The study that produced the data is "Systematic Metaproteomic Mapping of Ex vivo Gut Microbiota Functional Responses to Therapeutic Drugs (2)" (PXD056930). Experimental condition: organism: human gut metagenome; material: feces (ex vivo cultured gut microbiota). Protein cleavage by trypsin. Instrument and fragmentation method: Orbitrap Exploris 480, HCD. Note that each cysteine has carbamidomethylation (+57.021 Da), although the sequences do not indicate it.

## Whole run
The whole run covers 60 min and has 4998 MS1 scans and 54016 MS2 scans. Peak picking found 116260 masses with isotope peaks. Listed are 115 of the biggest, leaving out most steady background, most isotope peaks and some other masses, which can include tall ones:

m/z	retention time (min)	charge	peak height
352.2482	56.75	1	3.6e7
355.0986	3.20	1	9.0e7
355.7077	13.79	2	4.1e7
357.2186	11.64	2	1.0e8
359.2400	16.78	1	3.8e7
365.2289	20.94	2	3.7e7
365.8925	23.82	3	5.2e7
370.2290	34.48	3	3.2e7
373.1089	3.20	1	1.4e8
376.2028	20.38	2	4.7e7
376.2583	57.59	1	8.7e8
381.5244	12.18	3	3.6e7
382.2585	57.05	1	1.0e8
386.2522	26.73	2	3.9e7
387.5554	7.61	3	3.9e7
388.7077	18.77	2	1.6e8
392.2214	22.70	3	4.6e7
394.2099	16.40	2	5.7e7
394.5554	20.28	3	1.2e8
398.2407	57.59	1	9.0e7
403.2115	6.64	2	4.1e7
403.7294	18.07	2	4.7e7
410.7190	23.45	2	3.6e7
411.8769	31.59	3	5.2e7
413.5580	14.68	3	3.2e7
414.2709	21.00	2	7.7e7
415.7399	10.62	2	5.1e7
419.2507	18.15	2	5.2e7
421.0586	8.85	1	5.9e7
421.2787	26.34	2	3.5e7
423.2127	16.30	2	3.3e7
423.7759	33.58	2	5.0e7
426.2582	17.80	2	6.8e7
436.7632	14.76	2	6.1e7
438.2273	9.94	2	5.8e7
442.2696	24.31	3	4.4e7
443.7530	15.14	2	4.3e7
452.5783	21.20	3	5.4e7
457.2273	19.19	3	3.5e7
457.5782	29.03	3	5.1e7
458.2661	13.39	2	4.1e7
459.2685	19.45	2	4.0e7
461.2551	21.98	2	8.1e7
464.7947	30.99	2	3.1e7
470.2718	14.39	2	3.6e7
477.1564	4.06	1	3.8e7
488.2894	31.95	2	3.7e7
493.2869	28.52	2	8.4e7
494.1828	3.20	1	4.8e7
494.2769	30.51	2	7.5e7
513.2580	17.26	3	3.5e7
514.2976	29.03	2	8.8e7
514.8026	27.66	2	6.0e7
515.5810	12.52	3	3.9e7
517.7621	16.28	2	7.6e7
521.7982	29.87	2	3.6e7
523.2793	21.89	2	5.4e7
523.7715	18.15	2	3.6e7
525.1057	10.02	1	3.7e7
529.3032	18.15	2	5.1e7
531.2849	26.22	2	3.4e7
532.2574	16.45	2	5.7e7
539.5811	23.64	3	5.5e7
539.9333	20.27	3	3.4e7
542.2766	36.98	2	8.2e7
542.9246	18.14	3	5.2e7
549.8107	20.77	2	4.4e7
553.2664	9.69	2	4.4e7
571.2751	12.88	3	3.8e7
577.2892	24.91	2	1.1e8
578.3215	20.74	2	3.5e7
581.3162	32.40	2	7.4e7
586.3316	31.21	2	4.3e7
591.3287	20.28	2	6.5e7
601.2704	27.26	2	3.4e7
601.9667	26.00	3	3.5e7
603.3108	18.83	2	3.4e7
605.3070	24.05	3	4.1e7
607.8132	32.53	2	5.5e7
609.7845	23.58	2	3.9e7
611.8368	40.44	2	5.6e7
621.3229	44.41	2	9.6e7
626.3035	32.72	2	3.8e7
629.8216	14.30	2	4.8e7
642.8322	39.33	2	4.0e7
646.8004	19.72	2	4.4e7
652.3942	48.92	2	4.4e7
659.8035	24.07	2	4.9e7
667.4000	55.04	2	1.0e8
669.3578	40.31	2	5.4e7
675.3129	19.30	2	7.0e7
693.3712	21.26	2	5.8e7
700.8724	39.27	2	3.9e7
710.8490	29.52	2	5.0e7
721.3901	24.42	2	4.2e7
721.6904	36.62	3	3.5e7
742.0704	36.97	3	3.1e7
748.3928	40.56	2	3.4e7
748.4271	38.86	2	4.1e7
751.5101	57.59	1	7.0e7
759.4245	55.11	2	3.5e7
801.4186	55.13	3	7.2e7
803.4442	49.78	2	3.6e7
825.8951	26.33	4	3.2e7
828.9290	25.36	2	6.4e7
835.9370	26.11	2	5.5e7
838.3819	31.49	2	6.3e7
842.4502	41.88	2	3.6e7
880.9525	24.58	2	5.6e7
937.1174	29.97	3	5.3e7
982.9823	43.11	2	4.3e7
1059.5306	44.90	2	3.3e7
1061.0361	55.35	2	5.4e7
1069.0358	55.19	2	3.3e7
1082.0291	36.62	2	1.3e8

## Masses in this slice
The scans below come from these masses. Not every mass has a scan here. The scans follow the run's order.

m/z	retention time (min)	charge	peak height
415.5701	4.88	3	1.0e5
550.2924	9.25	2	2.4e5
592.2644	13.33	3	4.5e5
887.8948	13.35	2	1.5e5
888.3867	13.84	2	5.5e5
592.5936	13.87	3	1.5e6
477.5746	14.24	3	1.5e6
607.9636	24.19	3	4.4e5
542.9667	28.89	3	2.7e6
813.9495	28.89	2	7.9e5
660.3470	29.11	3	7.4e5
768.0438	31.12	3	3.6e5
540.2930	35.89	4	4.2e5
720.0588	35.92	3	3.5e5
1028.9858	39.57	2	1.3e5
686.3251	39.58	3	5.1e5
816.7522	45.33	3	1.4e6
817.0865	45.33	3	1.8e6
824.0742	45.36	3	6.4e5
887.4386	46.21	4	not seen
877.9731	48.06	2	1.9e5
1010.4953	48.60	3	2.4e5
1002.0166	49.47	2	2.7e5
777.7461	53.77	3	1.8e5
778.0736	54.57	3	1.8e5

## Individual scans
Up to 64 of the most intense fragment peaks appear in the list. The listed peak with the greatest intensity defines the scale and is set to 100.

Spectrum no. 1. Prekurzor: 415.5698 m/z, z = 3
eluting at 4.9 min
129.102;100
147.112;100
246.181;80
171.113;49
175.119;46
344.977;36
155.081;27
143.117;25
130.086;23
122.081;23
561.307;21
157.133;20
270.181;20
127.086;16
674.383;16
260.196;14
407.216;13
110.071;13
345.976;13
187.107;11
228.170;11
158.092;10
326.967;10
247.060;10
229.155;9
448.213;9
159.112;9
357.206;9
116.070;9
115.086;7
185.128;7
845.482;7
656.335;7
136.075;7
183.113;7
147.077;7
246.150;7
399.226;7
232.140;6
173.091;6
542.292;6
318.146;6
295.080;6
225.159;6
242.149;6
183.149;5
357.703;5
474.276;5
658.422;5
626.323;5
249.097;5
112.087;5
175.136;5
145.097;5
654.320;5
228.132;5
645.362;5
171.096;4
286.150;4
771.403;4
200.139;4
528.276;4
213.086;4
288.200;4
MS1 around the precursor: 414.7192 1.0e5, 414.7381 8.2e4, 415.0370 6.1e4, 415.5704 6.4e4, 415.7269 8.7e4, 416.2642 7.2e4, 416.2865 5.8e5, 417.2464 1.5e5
Top candidate: unidentified

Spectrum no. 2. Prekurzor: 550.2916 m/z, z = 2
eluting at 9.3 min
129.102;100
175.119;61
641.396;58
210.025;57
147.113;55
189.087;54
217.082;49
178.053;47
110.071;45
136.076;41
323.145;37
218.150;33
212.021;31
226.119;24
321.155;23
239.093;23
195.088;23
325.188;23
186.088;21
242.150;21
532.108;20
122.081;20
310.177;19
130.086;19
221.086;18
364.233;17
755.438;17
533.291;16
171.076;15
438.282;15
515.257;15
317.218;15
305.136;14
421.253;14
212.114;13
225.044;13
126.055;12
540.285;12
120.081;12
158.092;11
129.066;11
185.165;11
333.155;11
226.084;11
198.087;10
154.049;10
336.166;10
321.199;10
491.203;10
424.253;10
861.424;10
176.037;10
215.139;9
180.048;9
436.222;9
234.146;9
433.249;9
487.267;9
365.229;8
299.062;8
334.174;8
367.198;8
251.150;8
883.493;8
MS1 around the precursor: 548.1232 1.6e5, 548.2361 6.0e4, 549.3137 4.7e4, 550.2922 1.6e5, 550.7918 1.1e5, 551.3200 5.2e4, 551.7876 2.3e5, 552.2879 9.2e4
Top candidate: SEQNPQVVAK - 99%
Identified fragments: 129.102 -> y1-H2O, 130.086 -> y1-NH3, 147.113 -> y1, 189.087 -> a2, 217.082 -> b2, 218.150 -> y2, 317.218 -> y3, 321.199 -> y6++, 325.188 -> int PQV, 424.253 -> int PQVV, 641.396 -> y6, 755.438 -> y7, 883.493 -> y8

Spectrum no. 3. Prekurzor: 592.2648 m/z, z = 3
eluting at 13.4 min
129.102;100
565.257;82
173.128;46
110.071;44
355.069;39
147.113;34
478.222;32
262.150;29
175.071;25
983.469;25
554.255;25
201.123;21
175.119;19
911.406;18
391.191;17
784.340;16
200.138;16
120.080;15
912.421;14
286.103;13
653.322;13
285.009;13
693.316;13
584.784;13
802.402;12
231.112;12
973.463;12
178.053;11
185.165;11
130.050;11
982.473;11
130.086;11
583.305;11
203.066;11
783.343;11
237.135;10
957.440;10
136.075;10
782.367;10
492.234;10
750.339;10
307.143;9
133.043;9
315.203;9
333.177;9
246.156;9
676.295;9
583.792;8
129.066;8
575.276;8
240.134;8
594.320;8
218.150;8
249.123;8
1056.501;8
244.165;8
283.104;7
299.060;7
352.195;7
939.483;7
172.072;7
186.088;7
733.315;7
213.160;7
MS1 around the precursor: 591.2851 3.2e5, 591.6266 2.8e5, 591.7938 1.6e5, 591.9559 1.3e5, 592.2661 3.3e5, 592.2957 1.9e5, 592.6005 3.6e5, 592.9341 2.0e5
Top candidate: DSTIHVEENGQSSESR - 99%
Identified fragments: 110.071 -> imm. H, 175.071 -> a2, 175.119 -> y1, 203.066 -> b2, 262.150 -> y2, 286.103 -> b3-H2O, 352.195 -> int TIH, 391.191 -> y3, 478.222 -> y4, 554.255 -> b5, 565.257 -> y5, 653.322 -> b6, 676.295 -> y6-NH3, 693.316 -> y6, 733.315 -> y7-NH3, 750.339 -> y7, 782.367 -> b7, 911.406 -> b8

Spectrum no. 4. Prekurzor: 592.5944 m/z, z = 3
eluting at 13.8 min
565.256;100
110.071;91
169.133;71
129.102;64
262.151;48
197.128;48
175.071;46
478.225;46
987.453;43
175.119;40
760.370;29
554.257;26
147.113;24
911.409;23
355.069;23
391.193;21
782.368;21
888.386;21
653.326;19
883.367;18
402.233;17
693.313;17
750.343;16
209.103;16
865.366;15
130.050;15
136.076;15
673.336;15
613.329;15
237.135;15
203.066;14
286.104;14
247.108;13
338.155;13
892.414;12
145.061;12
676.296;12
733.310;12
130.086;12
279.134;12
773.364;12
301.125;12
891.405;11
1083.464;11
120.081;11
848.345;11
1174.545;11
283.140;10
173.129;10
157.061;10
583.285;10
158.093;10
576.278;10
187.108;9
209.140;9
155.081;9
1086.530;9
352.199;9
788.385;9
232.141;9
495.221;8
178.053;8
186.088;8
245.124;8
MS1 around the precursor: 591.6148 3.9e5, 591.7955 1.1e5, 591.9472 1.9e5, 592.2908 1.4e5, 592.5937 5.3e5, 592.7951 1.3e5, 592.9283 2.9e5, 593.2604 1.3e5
Relative to scan 3, this peptide measures about 0.99 Da heavier. Shared peaks include that scan's b8, y1, y2, y3, y4, y5, y6 and y7.
Top candidate: DSTIHVEEN(deam)GQSSESR - 99%
Identified fragments: 110.071 -> imm. H, 158.093 -> y1-NH3, 175.071 -> a2, 175.119 -> y1, 186.088 -> int GQ, 203.066 -> b2, 209.140 -> int HV-CO, 237.135 -> int HV, 245.124 -> y2-NH3, 262.151 -> y2, 286.104 -> b3-H2O, 338.155 -> y6-H2O++, 352.199 -> int TIH, 391.193 -> y3, 478.225 -> y4, 495.221 -> int HVEE, 554.257 -> b5, 565.256 -> y5, 653.326 -> b6, 676.296 -> y6-NH3, 693.313 -> y6, 733.310 -> y7-NH3, 750.343 -> y7, 782.368 -> b7, 848.345 -> y8-NH3, 865.366 -> y8, 888.386 -> prec++, 911.409 -> b8, 1083.464 -> b10

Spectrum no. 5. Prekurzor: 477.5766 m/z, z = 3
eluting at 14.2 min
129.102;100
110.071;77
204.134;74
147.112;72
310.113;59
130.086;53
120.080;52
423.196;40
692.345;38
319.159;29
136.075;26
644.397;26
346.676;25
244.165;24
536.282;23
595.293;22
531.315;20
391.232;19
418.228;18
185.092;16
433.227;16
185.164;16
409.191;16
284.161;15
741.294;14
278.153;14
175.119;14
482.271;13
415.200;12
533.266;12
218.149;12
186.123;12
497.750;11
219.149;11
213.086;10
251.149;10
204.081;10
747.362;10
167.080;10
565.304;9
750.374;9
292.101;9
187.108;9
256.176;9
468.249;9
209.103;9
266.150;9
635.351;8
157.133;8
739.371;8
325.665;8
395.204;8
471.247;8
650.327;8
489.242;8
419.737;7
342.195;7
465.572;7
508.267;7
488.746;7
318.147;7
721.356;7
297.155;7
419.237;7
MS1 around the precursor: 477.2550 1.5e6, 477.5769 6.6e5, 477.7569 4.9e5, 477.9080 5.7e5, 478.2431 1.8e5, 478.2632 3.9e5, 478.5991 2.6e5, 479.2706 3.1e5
Top candidate: TKHAETAPSVMMK - 99%
Identified fragments: 110.071 -> imm. H, 129.102 -> y1-H2O, 130.086 -> y1-NH3, 147.112 -> y1, 266.150 -> int PSV-H2O, 278.153 -> y2, 284.161 -> int PSV, 318.147 -> int SVM, 325.665 -> b6-H2O++, 346.676 -> y6++, 409.191 -> y3, 415.200 -> int PSVM, 595.293 -> y5, 650.327 -> b6-H2O, 692.345 -> y6, 721.356 -> b7-H2O, 739.371 -> b7

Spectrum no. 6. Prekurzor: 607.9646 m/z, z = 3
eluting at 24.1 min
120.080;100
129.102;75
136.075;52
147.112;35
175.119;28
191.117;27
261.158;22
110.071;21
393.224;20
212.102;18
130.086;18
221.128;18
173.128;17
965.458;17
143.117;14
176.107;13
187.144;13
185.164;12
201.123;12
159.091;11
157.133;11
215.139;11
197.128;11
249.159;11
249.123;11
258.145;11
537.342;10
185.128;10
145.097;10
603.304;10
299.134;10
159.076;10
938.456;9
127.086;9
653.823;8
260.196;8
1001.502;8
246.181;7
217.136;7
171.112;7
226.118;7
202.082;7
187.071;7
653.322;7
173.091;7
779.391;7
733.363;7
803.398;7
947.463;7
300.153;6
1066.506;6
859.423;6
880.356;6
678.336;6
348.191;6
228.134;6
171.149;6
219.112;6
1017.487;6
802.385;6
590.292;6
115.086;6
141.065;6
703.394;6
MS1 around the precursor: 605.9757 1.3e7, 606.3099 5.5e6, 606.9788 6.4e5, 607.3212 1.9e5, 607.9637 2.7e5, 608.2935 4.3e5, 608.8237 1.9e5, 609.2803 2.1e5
Top candidate: AFPNSPDENFSQKVNK - 90%
Identified fragments: 120.080 -> imm. F, 129.102 -> y1-H2O, 130.086 -> y1-NH3, 147.112 -> y1, 191.117 -> a2, 219.112 -> b2, 261.158 -> y2, 299.134 -> int PNS, 653.322 -> y11++, 653.823 -> y11++ iso1, 802.385 -> y14++

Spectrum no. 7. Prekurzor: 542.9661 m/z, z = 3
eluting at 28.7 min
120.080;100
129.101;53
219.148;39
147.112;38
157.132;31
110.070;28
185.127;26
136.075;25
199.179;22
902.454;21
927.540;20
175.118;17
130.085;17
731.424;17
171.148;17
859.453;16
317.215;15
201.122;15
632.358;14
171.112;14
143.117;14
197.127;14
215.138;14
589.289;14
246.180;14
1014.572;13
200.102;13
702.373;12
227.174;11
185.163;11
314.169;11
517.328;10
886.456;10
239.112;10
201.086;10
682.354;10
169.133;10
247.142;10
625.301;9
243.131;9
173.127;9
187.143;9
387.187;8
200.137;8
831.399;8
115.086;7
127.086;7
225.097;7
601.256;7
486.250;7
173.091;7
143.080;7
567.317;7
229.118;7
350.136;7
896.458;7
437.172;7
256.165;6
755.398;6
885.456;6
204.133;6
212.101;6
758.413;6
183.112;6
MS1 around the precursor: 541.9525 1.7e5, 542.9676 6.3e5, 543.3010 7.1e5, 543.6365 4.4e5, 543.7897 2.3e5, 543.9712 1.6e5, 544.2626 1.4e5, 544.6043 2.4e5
Top candidate: VFQTHSPVVDSIAVK - 99%
Identified fragments: 110.070 -> imm. H, 120.080 -> imm. F, 129.101 -> y1-H2O, 130.085 -> y1-NH3, 147.112 -> y1, 219.148 -> a2, 246.180 -> y2, 247.142 -> b2, 314.169 -> int VVD, 317.215 -> y3, 387.187 -> int DSIA, 517.328 -> y5, 567.317 -> y11-H2O++, 632.358 -> y6, 682.354 -> b13-H2O++, 731.424 -> y7, 755.398 -> y14-H2O++, 896.458 -> b8, 927.540 -> y9, 1014.572 -> y10

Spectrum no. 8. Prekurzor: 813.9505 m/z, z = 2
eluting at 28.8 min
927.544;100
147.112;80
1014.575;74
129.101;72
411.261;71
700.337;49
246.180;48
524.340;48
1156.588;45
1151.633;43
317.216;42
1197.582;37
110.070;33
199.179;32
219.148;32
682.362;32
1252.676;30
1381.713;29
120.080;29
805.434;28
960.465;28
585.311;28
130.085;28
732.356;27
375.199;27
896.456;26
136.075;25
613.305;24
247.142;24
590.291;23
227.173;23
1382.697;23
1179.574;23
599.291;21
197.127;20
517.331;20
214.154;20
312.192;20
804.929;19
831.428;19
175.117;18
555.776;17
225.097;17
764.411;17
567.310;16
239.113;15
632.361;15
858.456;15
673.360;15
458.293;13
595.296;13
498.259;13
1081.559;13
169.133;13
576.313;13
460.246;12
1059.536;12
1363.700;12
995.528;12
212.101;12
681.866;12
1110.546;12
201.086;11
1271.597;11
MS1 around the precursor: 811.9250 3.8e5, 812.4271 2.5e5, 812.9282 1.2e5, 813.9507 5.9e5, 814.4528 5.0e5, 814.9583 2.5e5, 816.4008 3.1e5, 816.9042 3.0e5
The same neutral mass as scan 7, in a different charge state and at about the same time. The peaks in common include that scan's b8, y1, y2, y3, y5, y6, y9 and y10.
Top candidate: VFQTHSPVVDSIAVK - 99%
Identified fragments: 110.070 -> imm. H, 120.080 -> imm. F, 129.101 -> y1-H2O, 130.085 -> y1-NH3, 147.112 -> y1, 169.133 -> int PV-CO, 197.127 -> int PV, 219.148 -> a2, 225.097 -> int HS, 239.113 -> int TH, 246.180 -> y2, 247.142 -> b2, 317.216 -> y3, 375.199 -> b3, 517.331 -> y5, 555.776 -> b10++, 567.310 -> y11-H2O++, 585.311 -> a5, 590.291 -> b11-H2O++, 595.296 -> b5-H2O, 599.291 -> b11++, 613.305 -> b5, 632.361 -> y6, 681.866 -> y13-H2O++, 700.337 -> b6, 764.411 -> y14++, 804.929 -> prec-H2O++, 805.434 -> prec-NH3++, 896.456 -> b8, 927.544 -> y9, 995.528 -> b9, 1014.575 -> y10, 1110.546 -> b10, 1151.633 -> y11, 1179.574 -> b11-H2O, 1197.582 -> b11, 1252.676 -> y12, 1363.700 -> b13-H2O, 1381.713 -> b13

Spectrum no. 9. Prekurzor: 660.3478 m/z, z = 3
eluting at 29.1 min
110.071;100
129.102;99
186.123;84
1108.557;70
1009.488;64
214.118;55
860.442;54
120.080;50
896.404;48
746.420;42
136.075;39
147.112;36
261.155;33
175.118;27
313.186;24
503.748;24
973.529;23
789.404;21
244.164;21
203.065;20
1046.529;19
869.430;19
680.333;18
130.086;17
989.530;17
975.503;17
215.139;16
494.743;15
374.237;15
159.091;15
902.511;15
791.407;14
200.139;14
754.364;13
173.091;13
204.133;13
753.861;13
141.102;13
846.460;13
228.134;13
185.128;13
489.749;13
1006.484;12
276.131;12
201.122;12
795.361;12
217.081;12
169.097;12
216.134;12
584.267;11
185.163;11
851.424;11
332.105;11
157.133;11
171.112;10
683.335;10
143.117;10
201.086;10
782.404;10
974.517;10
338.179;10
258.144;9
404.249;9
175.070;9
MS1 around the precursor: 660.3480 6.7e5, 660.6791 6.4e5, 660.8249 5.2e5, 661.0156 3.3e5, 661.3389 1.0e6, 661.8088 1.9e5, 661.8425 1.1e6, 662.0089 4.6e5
Top candidate: (pyro)-QATKGDVVSHIASDNVLGGK - 99%
Identified fragments: 110.071 -> imm. H, 129.102 -> y1-H2O, 130.086 -> y1-NH3, 147.112 -> y1, 186.123 -> y2-H2O, 204.133 -> y2, 228.134 -> int LGG, 261.155 -> y3, 338.179 -> int SHI, 374.237 -> y4, 494.743 -> b10-H2O++, 503.748 -> b10++, 584.267 -> b6, 683.335 -> b7, 753.861 -> b15++, 754.364 -> b15++ iso1, 782.404 -> b8, 789.404 -> y8, 851.424 -> b9-H2O, 860.442 -> y9, 869.430 -> b9, 973.529 -> y10, 1006.484 -> b10

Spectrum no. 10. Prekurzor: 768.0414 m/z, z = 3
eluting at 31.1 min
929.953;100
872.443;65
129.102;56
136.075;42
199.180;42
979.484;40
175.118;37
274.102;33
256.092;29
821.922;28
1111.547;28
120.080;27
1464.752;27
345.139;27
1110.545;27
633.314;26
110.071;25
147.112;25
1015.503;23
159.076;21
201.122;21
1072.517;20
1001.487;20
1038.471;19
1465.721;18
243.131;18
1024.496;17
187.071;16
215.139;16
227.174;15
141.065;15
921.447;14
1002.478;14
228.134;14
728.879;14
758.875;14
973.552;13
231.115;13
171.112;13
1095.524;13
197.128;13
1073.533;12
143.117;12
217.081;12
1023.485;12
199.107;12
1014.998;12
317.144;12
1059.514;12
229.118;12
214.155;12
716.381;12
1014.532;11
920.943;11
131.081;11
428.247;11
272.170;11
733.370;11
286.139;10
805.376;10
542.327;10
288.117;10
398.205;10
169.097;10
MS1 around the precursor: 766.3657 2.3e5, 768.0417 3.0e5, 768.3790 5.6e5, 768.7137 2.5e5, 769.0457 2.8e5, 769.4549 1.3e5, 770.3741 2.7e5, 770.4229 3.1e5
Top candidate: GTDAVDTGESIRVPVGDQCLGR - 99%
Identified fragments: 131.081 -> a2, 141.065 -> b2-H2O, 143.117 -> int AV-CO, 159.076 -> b2, 171.112 -> int AV, 175.118 -> y1, 187.071 -> int DA, 197.128 -> int VP, 201.122 -> int SI, 217.081 -> int TD, 256.092 -> b3-H2O, 274.102 -> b3, 286.139 -> int DAV, 288.117 -> int TDA, 317.144 -> a4, 345.139 -> b4, 633.314 -> y5, 728.879 -> y13++, 821.922 -> y15++, 872.443 -> y16++, 920.943 -> y17-H2O++, 921.447 -> y17-NH3++, 929.953 -> y17++, 979.484 -> y18++, 1001.487 -> y9, 1014.998 -> y19++, 1015.503 -> y19++ iso1, 1072.517 -> y20++

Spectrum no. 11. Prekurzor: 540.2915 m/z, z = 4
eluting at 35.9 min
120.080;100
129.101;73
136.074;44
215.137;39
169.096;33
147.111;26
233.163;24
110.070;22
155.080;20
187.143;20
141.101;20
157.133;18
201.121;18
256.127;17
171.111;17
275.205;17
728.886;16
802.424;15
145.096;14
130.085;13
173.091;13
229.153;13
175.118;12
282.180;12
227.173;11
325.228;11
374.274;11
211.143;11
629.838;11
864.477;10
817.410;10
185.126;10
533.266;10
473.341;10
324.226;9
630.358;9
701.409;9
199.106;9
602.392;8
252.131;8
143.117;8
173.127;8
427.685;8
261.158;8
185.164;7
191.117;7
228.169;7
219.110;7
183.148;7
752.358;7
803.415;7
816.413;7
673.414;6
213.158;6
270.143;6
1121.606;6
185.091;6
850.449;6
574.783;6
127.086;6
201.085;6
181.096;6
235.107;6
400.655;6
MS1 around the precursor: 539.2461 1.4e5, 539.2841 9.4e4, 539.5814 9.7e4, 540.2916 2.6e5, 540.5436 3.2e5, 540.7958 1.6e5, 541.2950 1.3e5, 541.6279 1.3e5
Top candidate: ATTPAIFPTHTEAFAEVVKK - 99%
Identified fragments: 110.070 -> imm. H, 120.080 -> imm. F, 129.101 -> y1-H2O, 130.085 -> y1-NH3, 145.096 -> a2, 147.111 -> y1, 155.080 -> b2-H2O, 173.091 -> b2, 252.131 -> int TPA-H2O, 256.127 -> b3-H2O, 270.143 -> int TPA, 275.205 -> y2, 282.180 -> int PAI, 374.274 -> y3, 473.341 -> y4, 629.838 -> y11++, 673.414 -> y6, 728.886 -> y13++, 802.424 -> y14++, 850.449 -> y15-NH3++, 1121.606 -> y10

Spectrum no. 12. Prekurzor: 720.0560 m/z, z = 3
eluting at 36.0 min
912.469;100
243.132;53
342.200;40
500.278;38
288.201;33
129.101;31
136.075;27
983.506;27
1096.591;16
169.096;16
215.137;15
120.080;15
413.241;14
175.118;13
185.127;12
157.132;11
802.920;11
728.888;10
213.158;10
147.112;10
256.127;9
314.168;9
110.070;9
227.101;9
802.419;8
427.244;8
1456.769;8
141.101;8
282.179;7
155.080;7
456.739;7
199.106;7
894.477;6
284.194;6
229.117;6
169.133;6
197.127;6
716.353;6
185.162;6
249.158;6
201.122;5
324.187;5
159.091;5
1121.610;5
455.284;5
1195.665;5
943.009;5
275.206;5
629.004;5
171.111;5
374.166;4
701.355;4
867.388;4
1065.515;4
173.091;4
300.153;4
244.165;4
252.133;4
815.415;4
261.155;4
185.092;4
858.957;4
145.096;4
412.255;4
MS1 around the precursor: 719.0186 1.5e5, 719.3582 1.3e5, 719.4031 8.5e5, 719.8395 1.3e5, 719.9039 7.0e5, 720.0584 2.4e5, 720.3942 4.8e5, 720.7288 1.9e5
The same neutral mass as scan 11, in a different charge state and at about the same time. Shared peaks include scan 11's b2, y1, y2, y10, y13++ and y14++.
Top candidate: ATTPAIFPTHTEAFAEVVKK - 90%
Identified fragments: 110.070 -> imm. H, 120.080 -> imm. F, 129.101 -> y1-H2O, 145.096 -> a2, 147.112 -> y1, 155.080 -> b2-H2O, 173.091 -> b2, 256.127 -> b3-H2O, 275.206 -> y2, 629.004 -> y17+++, 728.888 -> y13++, 802.419 -> y14++, 802.920 -> y14++ iso1, 858.957 -> y15++, 894.477 -> y16++, 943.009 -> y17++, 1121.610 -> y10, 1456.769 -> y13
Likely co-fragmented peptide: IEVLAPVTDPDIR (2+, m/z 719.40): 175.118 -> y1, 243.132 -> b2, 288.201 -> y2, 342.200 -> b3, 455.284 -> b4, 500.278 -> y4, 716.353 -> y6, 815.415 -> y7, 912.469 -> y8, 983.506 -> y9, 1096.591 -> y10, 1195.665 -> y11

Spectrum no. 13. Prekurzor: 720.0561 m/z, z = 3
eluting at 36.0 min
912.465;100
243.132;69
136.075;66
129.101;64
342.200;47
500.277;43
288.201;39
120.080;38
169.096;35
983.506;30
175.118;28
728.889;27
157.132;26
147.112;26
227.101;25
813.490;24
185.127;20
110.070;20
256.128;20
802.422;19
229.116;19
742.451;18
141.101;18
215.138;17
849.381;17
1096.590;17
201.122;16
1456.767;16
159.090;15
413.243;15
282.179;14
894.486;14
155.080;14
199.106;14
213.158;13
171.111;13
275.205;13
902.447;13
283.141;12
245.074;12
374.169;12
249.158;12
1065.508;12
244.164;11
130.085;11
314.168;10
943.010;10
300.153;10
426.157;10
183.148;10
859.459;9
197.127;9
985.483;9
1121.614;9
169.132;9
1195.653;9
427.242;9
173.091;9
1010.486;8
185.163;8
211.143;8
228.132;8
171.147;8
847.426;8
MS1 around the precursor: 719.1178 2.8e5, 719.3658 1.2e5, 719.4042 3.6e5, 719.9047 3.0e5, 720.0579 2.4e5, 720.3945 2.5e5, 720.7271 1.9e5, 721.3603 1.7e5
Same precursor as scan 12 and at about the same time. Shared peaks include that scan's y1, y2, y10, y13, y13++, y14++, y16++ and y17++.
Top candidate: ATTPAIFPTHTEAFAEVVKK - 90%
Identified fragments: 110.070 -> imm. H, 120.080 -> imm. F, 129.101 -> y1-H2O, 130.085 -> y1-NH3, 147.112 -> y1, 155.080 -> b2-H2O, 173.091 -> b2, 256.128 -> b3-H2O, 275.205 -> y2, 728.889 -> y13++, 802.422 -> y14++, 894.486 -> y16++, 943.010 -> y17++, 1121.614 -> y10, 1456.767 -> y13
Likely co-fragmented peptide: IEVLAPVTDPDIR (2+, m/z 719.40): 175.118 -> y1, 243.132 -> b2, 288.201 -> y2, 342.200 -> b3, 500.277 -> y4, 983.506 -> y9, 1096.590 -> y10, 1195.653 -> y11

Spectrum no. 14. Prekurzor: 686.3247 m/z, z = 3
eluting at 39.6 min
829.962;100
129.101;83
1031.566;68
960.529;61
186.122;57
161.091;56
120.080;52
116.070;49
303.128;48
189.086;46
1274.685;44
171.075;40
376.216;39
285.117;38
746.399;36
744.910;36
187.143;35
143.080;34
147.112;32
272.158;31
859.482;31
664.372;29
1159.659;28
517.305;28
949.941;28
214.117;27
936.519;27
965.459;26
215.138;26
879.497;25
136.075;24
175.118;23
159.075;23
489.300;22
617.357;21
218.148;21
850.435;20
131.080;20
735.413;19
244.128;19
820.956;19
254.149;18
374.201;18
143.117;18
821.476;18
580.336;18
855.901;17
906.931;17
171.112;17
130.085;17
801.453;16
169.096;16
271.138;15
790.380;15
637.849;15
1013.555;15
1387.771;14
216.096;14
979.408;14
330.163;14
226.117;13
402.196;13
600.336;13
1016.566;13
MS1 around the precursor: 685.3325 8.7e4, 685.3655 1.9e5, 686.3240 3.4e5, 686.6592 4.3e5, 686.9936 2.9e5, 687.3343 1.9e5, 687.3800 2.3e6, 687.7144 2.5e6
Top candidate: GTSTMTRDEIDDAFTQLR - 99%
Identified fragments: 120.080 -> imm. F, 131.080 -> a2, 159.075 -> b2, 175.118 -> y1, 517.305 -> y4, 664.372 -> y5, 735.413 -> y6, 790.380 -> y13++, 850.435 -> y7, 855.901 -> y14++, 949.941 -> y16++, 965.459 -> y8, 979.408 -> b9

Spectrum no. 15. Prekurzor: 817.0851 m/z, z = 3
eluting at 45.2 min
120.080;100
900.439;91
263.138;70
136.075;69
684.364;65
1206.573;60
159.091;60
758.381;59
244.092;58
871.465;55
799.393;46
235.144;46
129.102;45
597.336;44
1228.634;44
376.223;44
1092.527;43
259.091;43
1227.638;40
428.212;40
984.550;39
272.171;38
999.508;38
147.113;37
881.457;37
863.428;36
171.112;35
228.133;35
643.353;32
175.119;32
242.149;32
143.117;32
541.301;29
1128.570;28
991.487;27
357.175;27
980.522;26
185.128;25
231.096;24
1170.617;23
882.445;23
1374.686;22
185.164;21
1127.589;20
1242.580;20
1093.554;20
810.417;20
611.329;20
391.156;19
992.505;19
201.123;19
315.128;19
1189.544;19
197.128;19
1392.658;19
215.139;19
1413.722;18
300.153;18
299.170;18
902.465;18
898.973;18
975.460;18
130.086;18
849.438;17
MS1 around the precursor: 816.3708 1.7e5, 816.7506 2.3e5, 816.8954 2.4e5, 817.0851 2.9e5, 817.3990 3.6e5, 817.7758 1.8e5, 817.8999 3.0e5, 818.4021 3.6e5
Top candidate: VYLVGGQQFTLNEVTDSPEVPR isolated at M+1 - 98%
Identified fragments: 120.080 -> imm. F, 136.075 -> imm. Y, 175.119 -> y1, 235.144 -> a2, 263.138 -> b2, 272.171 -> y2, 299.170 -> y5++, 357.175 -> int LNE, 376.223 -> b3, 597.336 -> y5, 684.364 -> y6, 799.393 -> y7, 900.439 -> y8, 999.508 -> y9, 1093.554 -> b10, 1242.580 -> y11

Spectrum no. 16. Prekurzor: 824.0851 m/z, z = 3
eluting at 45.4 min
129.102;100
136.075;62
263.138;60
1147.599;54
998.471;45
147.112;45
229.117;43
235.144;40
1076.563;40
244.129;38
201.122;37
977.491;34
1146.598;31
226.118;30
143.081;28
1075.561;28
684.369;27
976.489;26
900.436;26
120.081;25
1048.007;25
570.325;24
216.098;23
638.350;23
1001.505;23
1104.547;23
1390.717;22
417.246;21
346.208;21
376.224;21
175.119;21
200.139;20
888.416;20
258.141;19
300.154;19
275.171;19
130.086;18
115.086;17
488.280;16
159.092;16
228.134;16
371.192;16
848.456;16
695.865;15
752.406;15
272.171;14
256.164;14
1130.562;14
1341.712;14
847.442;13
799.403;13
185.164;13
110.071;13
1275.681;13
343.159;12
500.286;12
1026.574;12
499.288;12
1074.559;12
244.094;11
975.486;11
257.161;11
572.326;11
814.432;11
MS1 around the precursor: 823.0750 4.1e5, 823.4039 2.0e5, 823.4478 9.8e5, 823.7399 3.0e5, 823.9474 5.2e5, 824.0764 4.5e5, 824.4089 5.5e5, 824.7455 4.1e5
Top candidate: VYLVGGQQFTLNEVTDSPEVPR + a sodium ion in place of a proton (+21.982 Da) (site open) - 40%
Identified fragments: 120.081 -> imm. F, 136.075 -> imm. Y, 175.119 -> y1, 235.144 -> a2, 263.138 -> b2, 272.171 -> y2, 376.224 -> b3, 500.286 -> y4, 684.369 -> y6, 799.403 -> y7, 900.436 -> y8, 975.486 -> b9-NH3, 998.471 -> y18++, 1048.007 -> y19++, 1075.561 -> b10-H2O, 1104.547 -> y20++

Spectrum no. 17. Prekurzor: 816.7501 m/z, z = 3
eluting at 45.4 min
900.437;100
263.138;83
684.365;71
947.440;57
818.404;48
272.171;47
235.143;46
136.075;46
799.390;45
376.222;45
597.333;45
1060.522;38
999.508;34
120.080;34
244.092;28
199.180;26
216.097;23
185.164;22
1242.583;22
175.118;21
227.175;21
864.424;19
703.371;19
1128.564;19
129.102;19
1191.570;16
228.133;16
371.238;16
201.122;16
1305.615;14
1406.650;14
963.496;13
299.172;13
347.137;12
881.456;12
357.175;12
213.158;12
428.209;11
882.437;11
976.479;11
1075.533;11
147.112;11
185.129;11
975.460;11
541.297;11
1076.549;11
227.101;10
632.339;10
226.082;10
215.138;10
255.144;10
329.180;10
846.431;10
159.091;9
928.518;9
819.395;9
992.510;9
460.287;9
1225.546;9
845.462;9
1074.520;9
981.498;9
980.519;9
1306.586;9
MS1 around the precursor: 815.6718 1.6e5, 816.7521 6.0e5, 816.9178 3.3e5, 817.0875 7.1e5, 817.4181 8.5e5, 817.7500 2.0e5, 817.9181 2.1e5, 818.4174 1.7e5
Top candidate: VYLVGGQQFTLNEVTDSPEVPR - 99%
Identified fragments: 120.080 -> imm. F, 136.075 -> imm. Y, 175.118 -> y1, 185.164 -> int LV-CO, 201.122 -> int VT, 213.158 -> int LV, 215.138 -> int TL, 216.097 -> int NE-CO, 226.082 -> int NE-H2O, 227.101 -> int PE, 228.133 -> int LN, 235.143 -> a2, 244.092 -> int NE, 255.144 -> y2-NH3, 263.138 -> b2, 272.171 -> y2, 299.172 -> y5++, 329.180 -> int TLN, 357.175 -> int LNE, 371.238 -> y3, 376.222 -> b3, 597.333 -> y5, 684.365 -> y6, 799.390 -> y7, 882.437 -> y8-H2O, 900.437 -> y8, 981.498 -> y9-H2O, 992.510 -> b9, 999.508 -> y9, 1242.583 -> y11
Likely co-fragmented peptide: LLTNMIEDAGDLATR (2+, m/z 816.92): 227.175 -> b2, 460.287 -> y4, 703.371 -> y7, 947.440 -> y9, 1060.522 -> y10, 1191.570 -> y11, 1406.650 -> y13

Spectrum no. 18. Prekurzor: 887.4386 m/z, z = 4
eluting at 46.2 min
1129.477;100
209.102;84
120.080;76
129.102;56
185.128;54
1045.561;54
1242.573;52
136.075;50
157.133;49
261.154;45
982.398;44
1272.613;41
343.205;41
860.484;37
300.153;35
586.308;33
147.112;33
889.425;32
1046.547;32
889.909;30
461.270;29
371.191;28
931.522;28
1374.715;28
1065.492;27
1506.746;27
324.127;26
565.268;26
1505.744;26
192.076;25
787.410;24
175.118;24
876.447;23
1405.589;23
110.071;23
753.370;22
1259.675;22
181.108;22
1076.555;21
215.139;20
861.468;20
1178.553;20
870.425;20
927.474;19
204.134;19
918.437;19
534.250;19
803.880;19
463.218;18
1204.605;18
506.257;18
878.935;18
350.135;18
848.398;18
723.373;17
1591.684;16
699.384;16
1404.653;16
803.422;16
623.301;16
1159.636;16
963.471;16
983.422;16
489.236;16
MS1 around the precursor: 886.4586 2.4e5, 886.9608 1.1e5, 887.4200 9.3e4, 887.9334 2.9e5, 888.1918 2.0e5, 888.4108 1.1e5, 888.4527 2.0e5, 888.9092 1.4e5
Top candidate: AHDAGLKGTLTDN(deam)GDGTATFVMDALNVGDKVSIGGK - 25%; else AHDAGLKGTLTDNGDGTATFVMDALN(deam)VGDKVSIGGK - 25%; else AHDAGLKGTLTDNGDGTATFVMDALNVGDKVSIGGK isolated at M+1 - 10%
Deamidation and a 13C precursor both add about 1 Da.
Identified fragments under the best match: 110.071 -> imm. H, 120.080 -> imm. F, 129.102 -> y1-H2O, 147.112 -> y1, 181.108 -> a2, 204.134 -> y2, 209.102 -> b2, 261.154 -> y3, 300.153 -> int DAL, 324.127 -> b3, 461.270 -> y5, 565.268 -> b6, 860.484 -> y9

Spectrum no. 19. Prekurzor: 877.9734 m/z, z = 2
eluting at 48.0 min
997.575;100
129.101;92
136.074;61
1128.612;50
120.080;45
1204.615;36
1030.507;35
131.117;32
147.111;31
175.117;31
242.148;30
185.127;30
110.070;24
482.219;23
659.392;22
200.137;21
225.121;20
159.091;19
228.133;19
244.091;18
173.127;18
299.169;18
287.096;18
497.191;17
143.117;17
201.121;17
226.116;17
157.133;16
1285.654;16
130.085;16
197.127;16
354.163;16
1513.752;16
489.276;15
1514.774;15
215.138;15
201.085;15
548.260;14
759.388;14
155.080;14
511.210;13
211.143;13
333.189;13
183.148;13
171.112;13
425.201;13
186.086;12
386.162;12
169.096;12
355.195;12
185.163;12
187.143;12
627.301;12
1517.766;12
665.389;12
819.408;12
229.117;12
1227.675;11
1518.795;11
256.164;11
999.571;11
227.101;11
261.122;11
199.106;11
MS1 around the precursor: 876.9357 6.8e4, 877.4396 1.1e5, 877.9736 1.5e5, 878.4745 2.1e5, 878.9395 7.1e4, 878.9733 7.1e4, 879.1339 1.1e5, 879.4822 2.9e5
Top candidate: LQDGNVMPQLGLGVWK - 90%
Identified fragments: 129.101 -> y1-H2O, 130.085 -> y1-NH3, 147.111 -> y1, 159.091 -> imm. W, 225.121 -> b2-NH3, 228.133 -> int GLG, 242.148 -> b2, 287.096 -> int DGN, 299.169 -> int QLG, 333.189 -> y2, 386.162 -> int DGNV, 489.276 -> y4, 511.210 -> b5-NH3, 627.301 -> b6, 659.392 -> y6, 997.575 -> y9, 1128.612 -> y10, 1227.675 -> y11, 1513.752 -> y14

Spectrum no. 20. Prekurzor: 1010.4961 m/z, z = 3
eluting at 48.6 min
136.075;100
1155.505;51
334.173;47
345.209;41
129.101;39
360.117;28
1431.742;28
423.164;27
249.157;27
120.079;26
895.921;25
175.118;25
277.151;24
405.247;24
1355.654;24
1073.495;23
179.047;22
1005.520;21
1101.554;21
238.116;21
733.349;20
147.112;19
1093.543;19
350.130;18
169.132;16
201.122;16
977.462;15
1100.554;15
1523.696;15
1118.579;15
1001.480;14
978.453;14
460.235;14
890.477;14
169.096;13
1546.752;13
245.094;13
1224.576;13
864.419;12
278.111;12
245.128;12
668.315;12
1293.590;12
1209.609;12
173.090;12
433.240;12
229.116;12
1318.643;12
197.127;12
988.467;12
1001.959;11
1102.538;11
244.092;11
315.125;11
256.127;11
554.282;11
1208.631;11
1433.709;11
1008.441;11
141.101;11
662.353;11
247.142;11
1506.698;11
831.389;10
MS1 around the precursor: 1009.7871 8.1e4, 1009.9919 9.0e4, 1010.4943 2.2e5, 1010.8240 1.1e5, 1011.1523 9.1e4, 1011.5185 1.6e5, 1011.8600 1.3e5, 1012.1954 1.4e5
Top candidate: YIGVPVEDINYNQPASLPYKTENPFC isolated at M+1 - 45%; else YIGVPVEDINYN(deam)QPASLPYKTENPFC - 25%; else YIGVPVEDIN(deam)YNQPASLPYKTENPFC - 10%; else YIGVPVEDINYNQ(deam)PASLPYKTENPFC - 5%
Deamidation and a 13C precursor both add about 1 Da.
Identified fragments under the best match: 120.079 -> imm. F, 136.075 -> imm. Y, 179.047 -> y1, 238.116 -> int PAS-H2O, 249.157 -> a2, 256.127 -> int PAS, 277.151 -> b2, 334.173 -> b3, 405.247 -> a4, 423.164 -> y3, 433.240 -> b4, 668.315 -> int PVEDIN, 733.349 -> int PYKTEN, 1100.554 -> b10, 1101.554 -> b10 iso1, 1155.505 -> y9, 1523.696 -> y13

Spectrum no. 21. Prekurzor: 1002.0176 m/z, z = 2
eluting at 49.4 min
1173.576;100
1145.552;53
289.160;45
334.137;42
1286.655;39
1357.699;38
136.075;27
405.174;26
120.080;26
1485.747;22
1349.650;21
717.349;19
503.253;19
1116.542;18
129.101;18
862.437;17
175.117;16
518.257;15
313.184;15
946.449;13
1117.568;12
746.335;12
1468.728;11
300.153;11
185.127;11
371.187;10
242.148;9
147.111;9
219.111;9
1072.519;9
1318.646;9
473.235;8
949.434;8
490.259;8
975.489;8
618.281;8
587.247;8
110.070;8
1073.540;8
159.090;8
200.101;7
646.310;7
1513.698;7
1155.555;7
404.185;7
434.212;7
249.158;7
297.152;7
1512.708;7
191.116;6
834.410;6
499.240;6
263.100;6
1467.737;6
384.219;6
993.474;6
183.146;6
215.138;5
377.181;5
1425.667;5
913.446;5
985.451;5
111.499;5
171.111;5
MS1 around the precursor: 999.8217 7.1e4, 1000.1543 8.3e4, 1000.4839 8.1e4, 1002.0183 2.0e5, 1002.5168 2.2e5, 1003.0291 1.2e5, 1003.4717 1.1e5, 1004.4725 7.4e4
Top candidate: AFDALQAIGIGTVQDVDNR - 99%
Identified fragments: 120.080 -> imm. F, 171.111 -> int IG, 175.117 -> y1, 185.127 -> int AL, 191.116 -> a2, 200.101 -> int QA, 219.111 -> b2, 242.148 -> int LQ, 263.100 -> int FD, 289.160 -> y2, 300.153 -> int DAL, 313.184 -> int ALQ, 334.137 -> b3, 377.181 -> a4, 384.219 -> int ALQA, 404.185 -> y3, 405.174 -> b4, 490.259 -> a5, 503.253 -> y4, 518.257 -> b5, 618.281 -> y5, 646.310 -> b6, 717.349 -> b7, 746.335 -> y6, 946.449 -> y8, 1155.555 -> y11-H2O, 1173.576 -> y11, 1286.655 -> y12, 1357.699 -> y13, 1467.737 -> y14-H2O, 1468.728 -> y14-NH3, 1485.747 -> y14

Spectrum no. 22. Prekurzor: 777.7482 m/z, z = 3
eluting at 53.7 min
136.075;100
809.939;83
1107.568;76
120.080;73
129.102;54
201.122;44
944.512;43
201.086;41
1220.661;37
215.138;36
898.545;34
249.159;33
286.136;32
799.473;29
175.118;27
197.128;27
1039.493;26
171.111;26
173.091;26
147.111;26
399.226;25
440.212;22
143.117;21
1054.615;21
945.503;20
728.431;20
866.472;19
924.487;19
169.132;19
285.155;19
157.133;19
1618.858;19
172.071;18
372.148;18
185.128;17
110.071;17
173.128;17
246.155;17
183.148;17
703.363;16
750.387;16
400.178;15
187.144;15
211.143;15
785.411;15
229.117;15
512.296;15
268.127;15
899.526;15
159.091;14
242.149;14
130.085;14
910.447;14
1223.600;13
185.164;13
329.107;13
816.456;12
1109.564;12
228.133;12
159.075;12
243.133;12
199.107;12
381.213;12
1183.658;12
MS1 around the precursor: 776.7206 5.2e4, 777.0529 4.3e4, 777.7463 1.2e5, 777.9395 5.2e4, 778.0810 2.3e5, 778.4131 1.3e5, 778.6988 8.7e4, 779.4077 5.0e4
Top candidate: AENGIDIPTSLIYGALAKEEAR - 99%
Identified fragments: 136.075 -> imm. Y, 173.091 -> a2, 175.118 -> y1, 201.086 -> b2, 242.149 -> int GAL, 246.155 -> y2, 285.155 -> int NGI, 286.136 -> int GID, 372.148 -> b4, 400.178 -> int NGID, 703.363 -> y6, 809.939 -> y15++, 816.456 -> y7, 866.472 -> y16++, 944.512 -> y9, 1107.568 -> y10, 1220.661 -> y11, 1618.858 -> y15

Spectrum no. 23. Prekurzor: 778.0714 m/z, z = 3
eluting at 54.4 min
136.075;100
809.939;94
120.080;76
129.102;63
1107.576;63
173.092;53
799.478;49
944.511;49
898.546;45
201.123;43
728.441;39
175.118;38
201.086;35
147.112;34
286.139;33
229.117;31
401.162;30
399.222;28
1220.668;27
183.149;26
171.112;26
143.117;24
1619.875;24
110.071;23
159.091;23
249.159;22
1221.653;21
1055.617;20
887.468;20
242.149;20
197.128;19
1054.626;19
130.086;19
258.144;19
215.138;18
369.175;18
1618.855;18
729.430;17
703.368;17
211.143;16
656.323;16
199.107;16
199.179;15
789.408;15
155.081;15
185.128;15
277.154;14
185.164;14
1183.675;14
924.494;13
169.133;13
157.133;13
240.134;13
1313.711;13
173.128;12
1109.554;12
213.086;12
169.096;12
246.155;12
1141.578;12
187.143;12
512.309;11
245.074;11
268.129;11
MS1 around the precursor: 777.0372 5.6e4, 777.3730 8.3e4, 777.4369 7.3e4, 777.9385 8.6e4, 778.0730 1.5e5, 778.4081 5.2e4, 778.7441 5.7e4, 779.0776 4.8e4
Against scan 22, the neutral mass is about 0.97 Da heavier. Shared peaks include that scan's y1, y2, y6, y9, y10, y11, y15 and y15++.
Top candidate: AEN(deam)GIDIPTSLIYGALAKEEAR - 90%
Identified fragments: 136.075 -> imm. Y, 173.092 -> a2, 175.118 -> y1, 201.086 -> b2, 242.149 -> int GAL, 246.155 -> y2, 286.139 -> int N(deam)GI, 399.222 -> int GIDI, 401.162 -> int N(deam)GID, 512.309 -> int PTSLI, 703.368 -> y6, 809.939 -> y15++, 944.511 -> y9, 1107.576 -> y10, 1220.668 -> y11, 1618.855 -> y15

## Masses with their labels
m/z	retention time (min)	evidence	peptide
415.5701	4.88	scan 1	unassigned
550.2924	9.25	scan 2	SEQNPQVVAK
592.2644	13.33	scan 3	DSTIHVEENGQSSESR
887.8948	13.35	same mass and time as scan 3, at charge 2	DSTIHVEENGQSSESR
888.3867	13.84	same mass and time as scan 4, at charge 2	DSTIHVEEN(deam)GQSSESR
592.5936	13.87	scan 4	DSTIHVEEN(deam)GQSSESR
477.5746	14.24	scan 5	TKHAETAPSVMMK
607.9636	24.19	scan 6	AFPNSPDENFSQKVNK
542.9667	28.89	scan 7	VFQTHSPVVDSIAVK
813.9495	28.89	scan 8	VFQTHSPVVDSIAVK
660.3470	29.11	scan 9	(pyro)-QATKGDVVSHIASDNVLGGK
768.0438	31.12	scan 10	GTDAVDTGESIRVPVGDQCLGR
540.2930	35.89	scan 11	ATTPAIFPTHTEAFAEVVKK
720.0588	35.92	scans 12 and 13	ATTPAIFPTHTEAFAEVVKK
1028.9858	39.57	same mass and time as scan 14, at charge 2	GTSTMTRDEIDDAFTQLR
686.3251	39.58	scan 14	GTSTMTRDEIDDAFTQLR
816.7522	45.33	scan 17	VYLVGGQQFTLNEVTDSPEVPR
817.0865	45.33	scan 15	VYLVGGQQFTLNEVTDSPEVPR isolated at M+1
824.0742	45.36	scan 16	VYLVGGQQFTLNEVTDSPEVPR with a sodium ion in place of a proton (+21.982 Da) (unlocalised) (only a guess)
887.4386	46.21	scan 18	AHDAGLKGTLTDN(deam)GDGTATFVMDALNVGDKVSIGGK (only a guess)
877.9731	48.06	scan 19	LQDGNVMPQLGLGVWK
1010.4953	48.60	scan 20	YIGVPVEDINYNQPASLPYKTENPFC isolated at M+1 (uncertain)
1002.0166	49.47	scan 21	AFDALQAIGIGTVQDVDNR
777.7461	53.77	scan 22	AENGIDIPTSLIYGALAKEEAR
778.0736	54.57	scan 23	AEN(deam)GIDIPTSLIYGALAKEEAR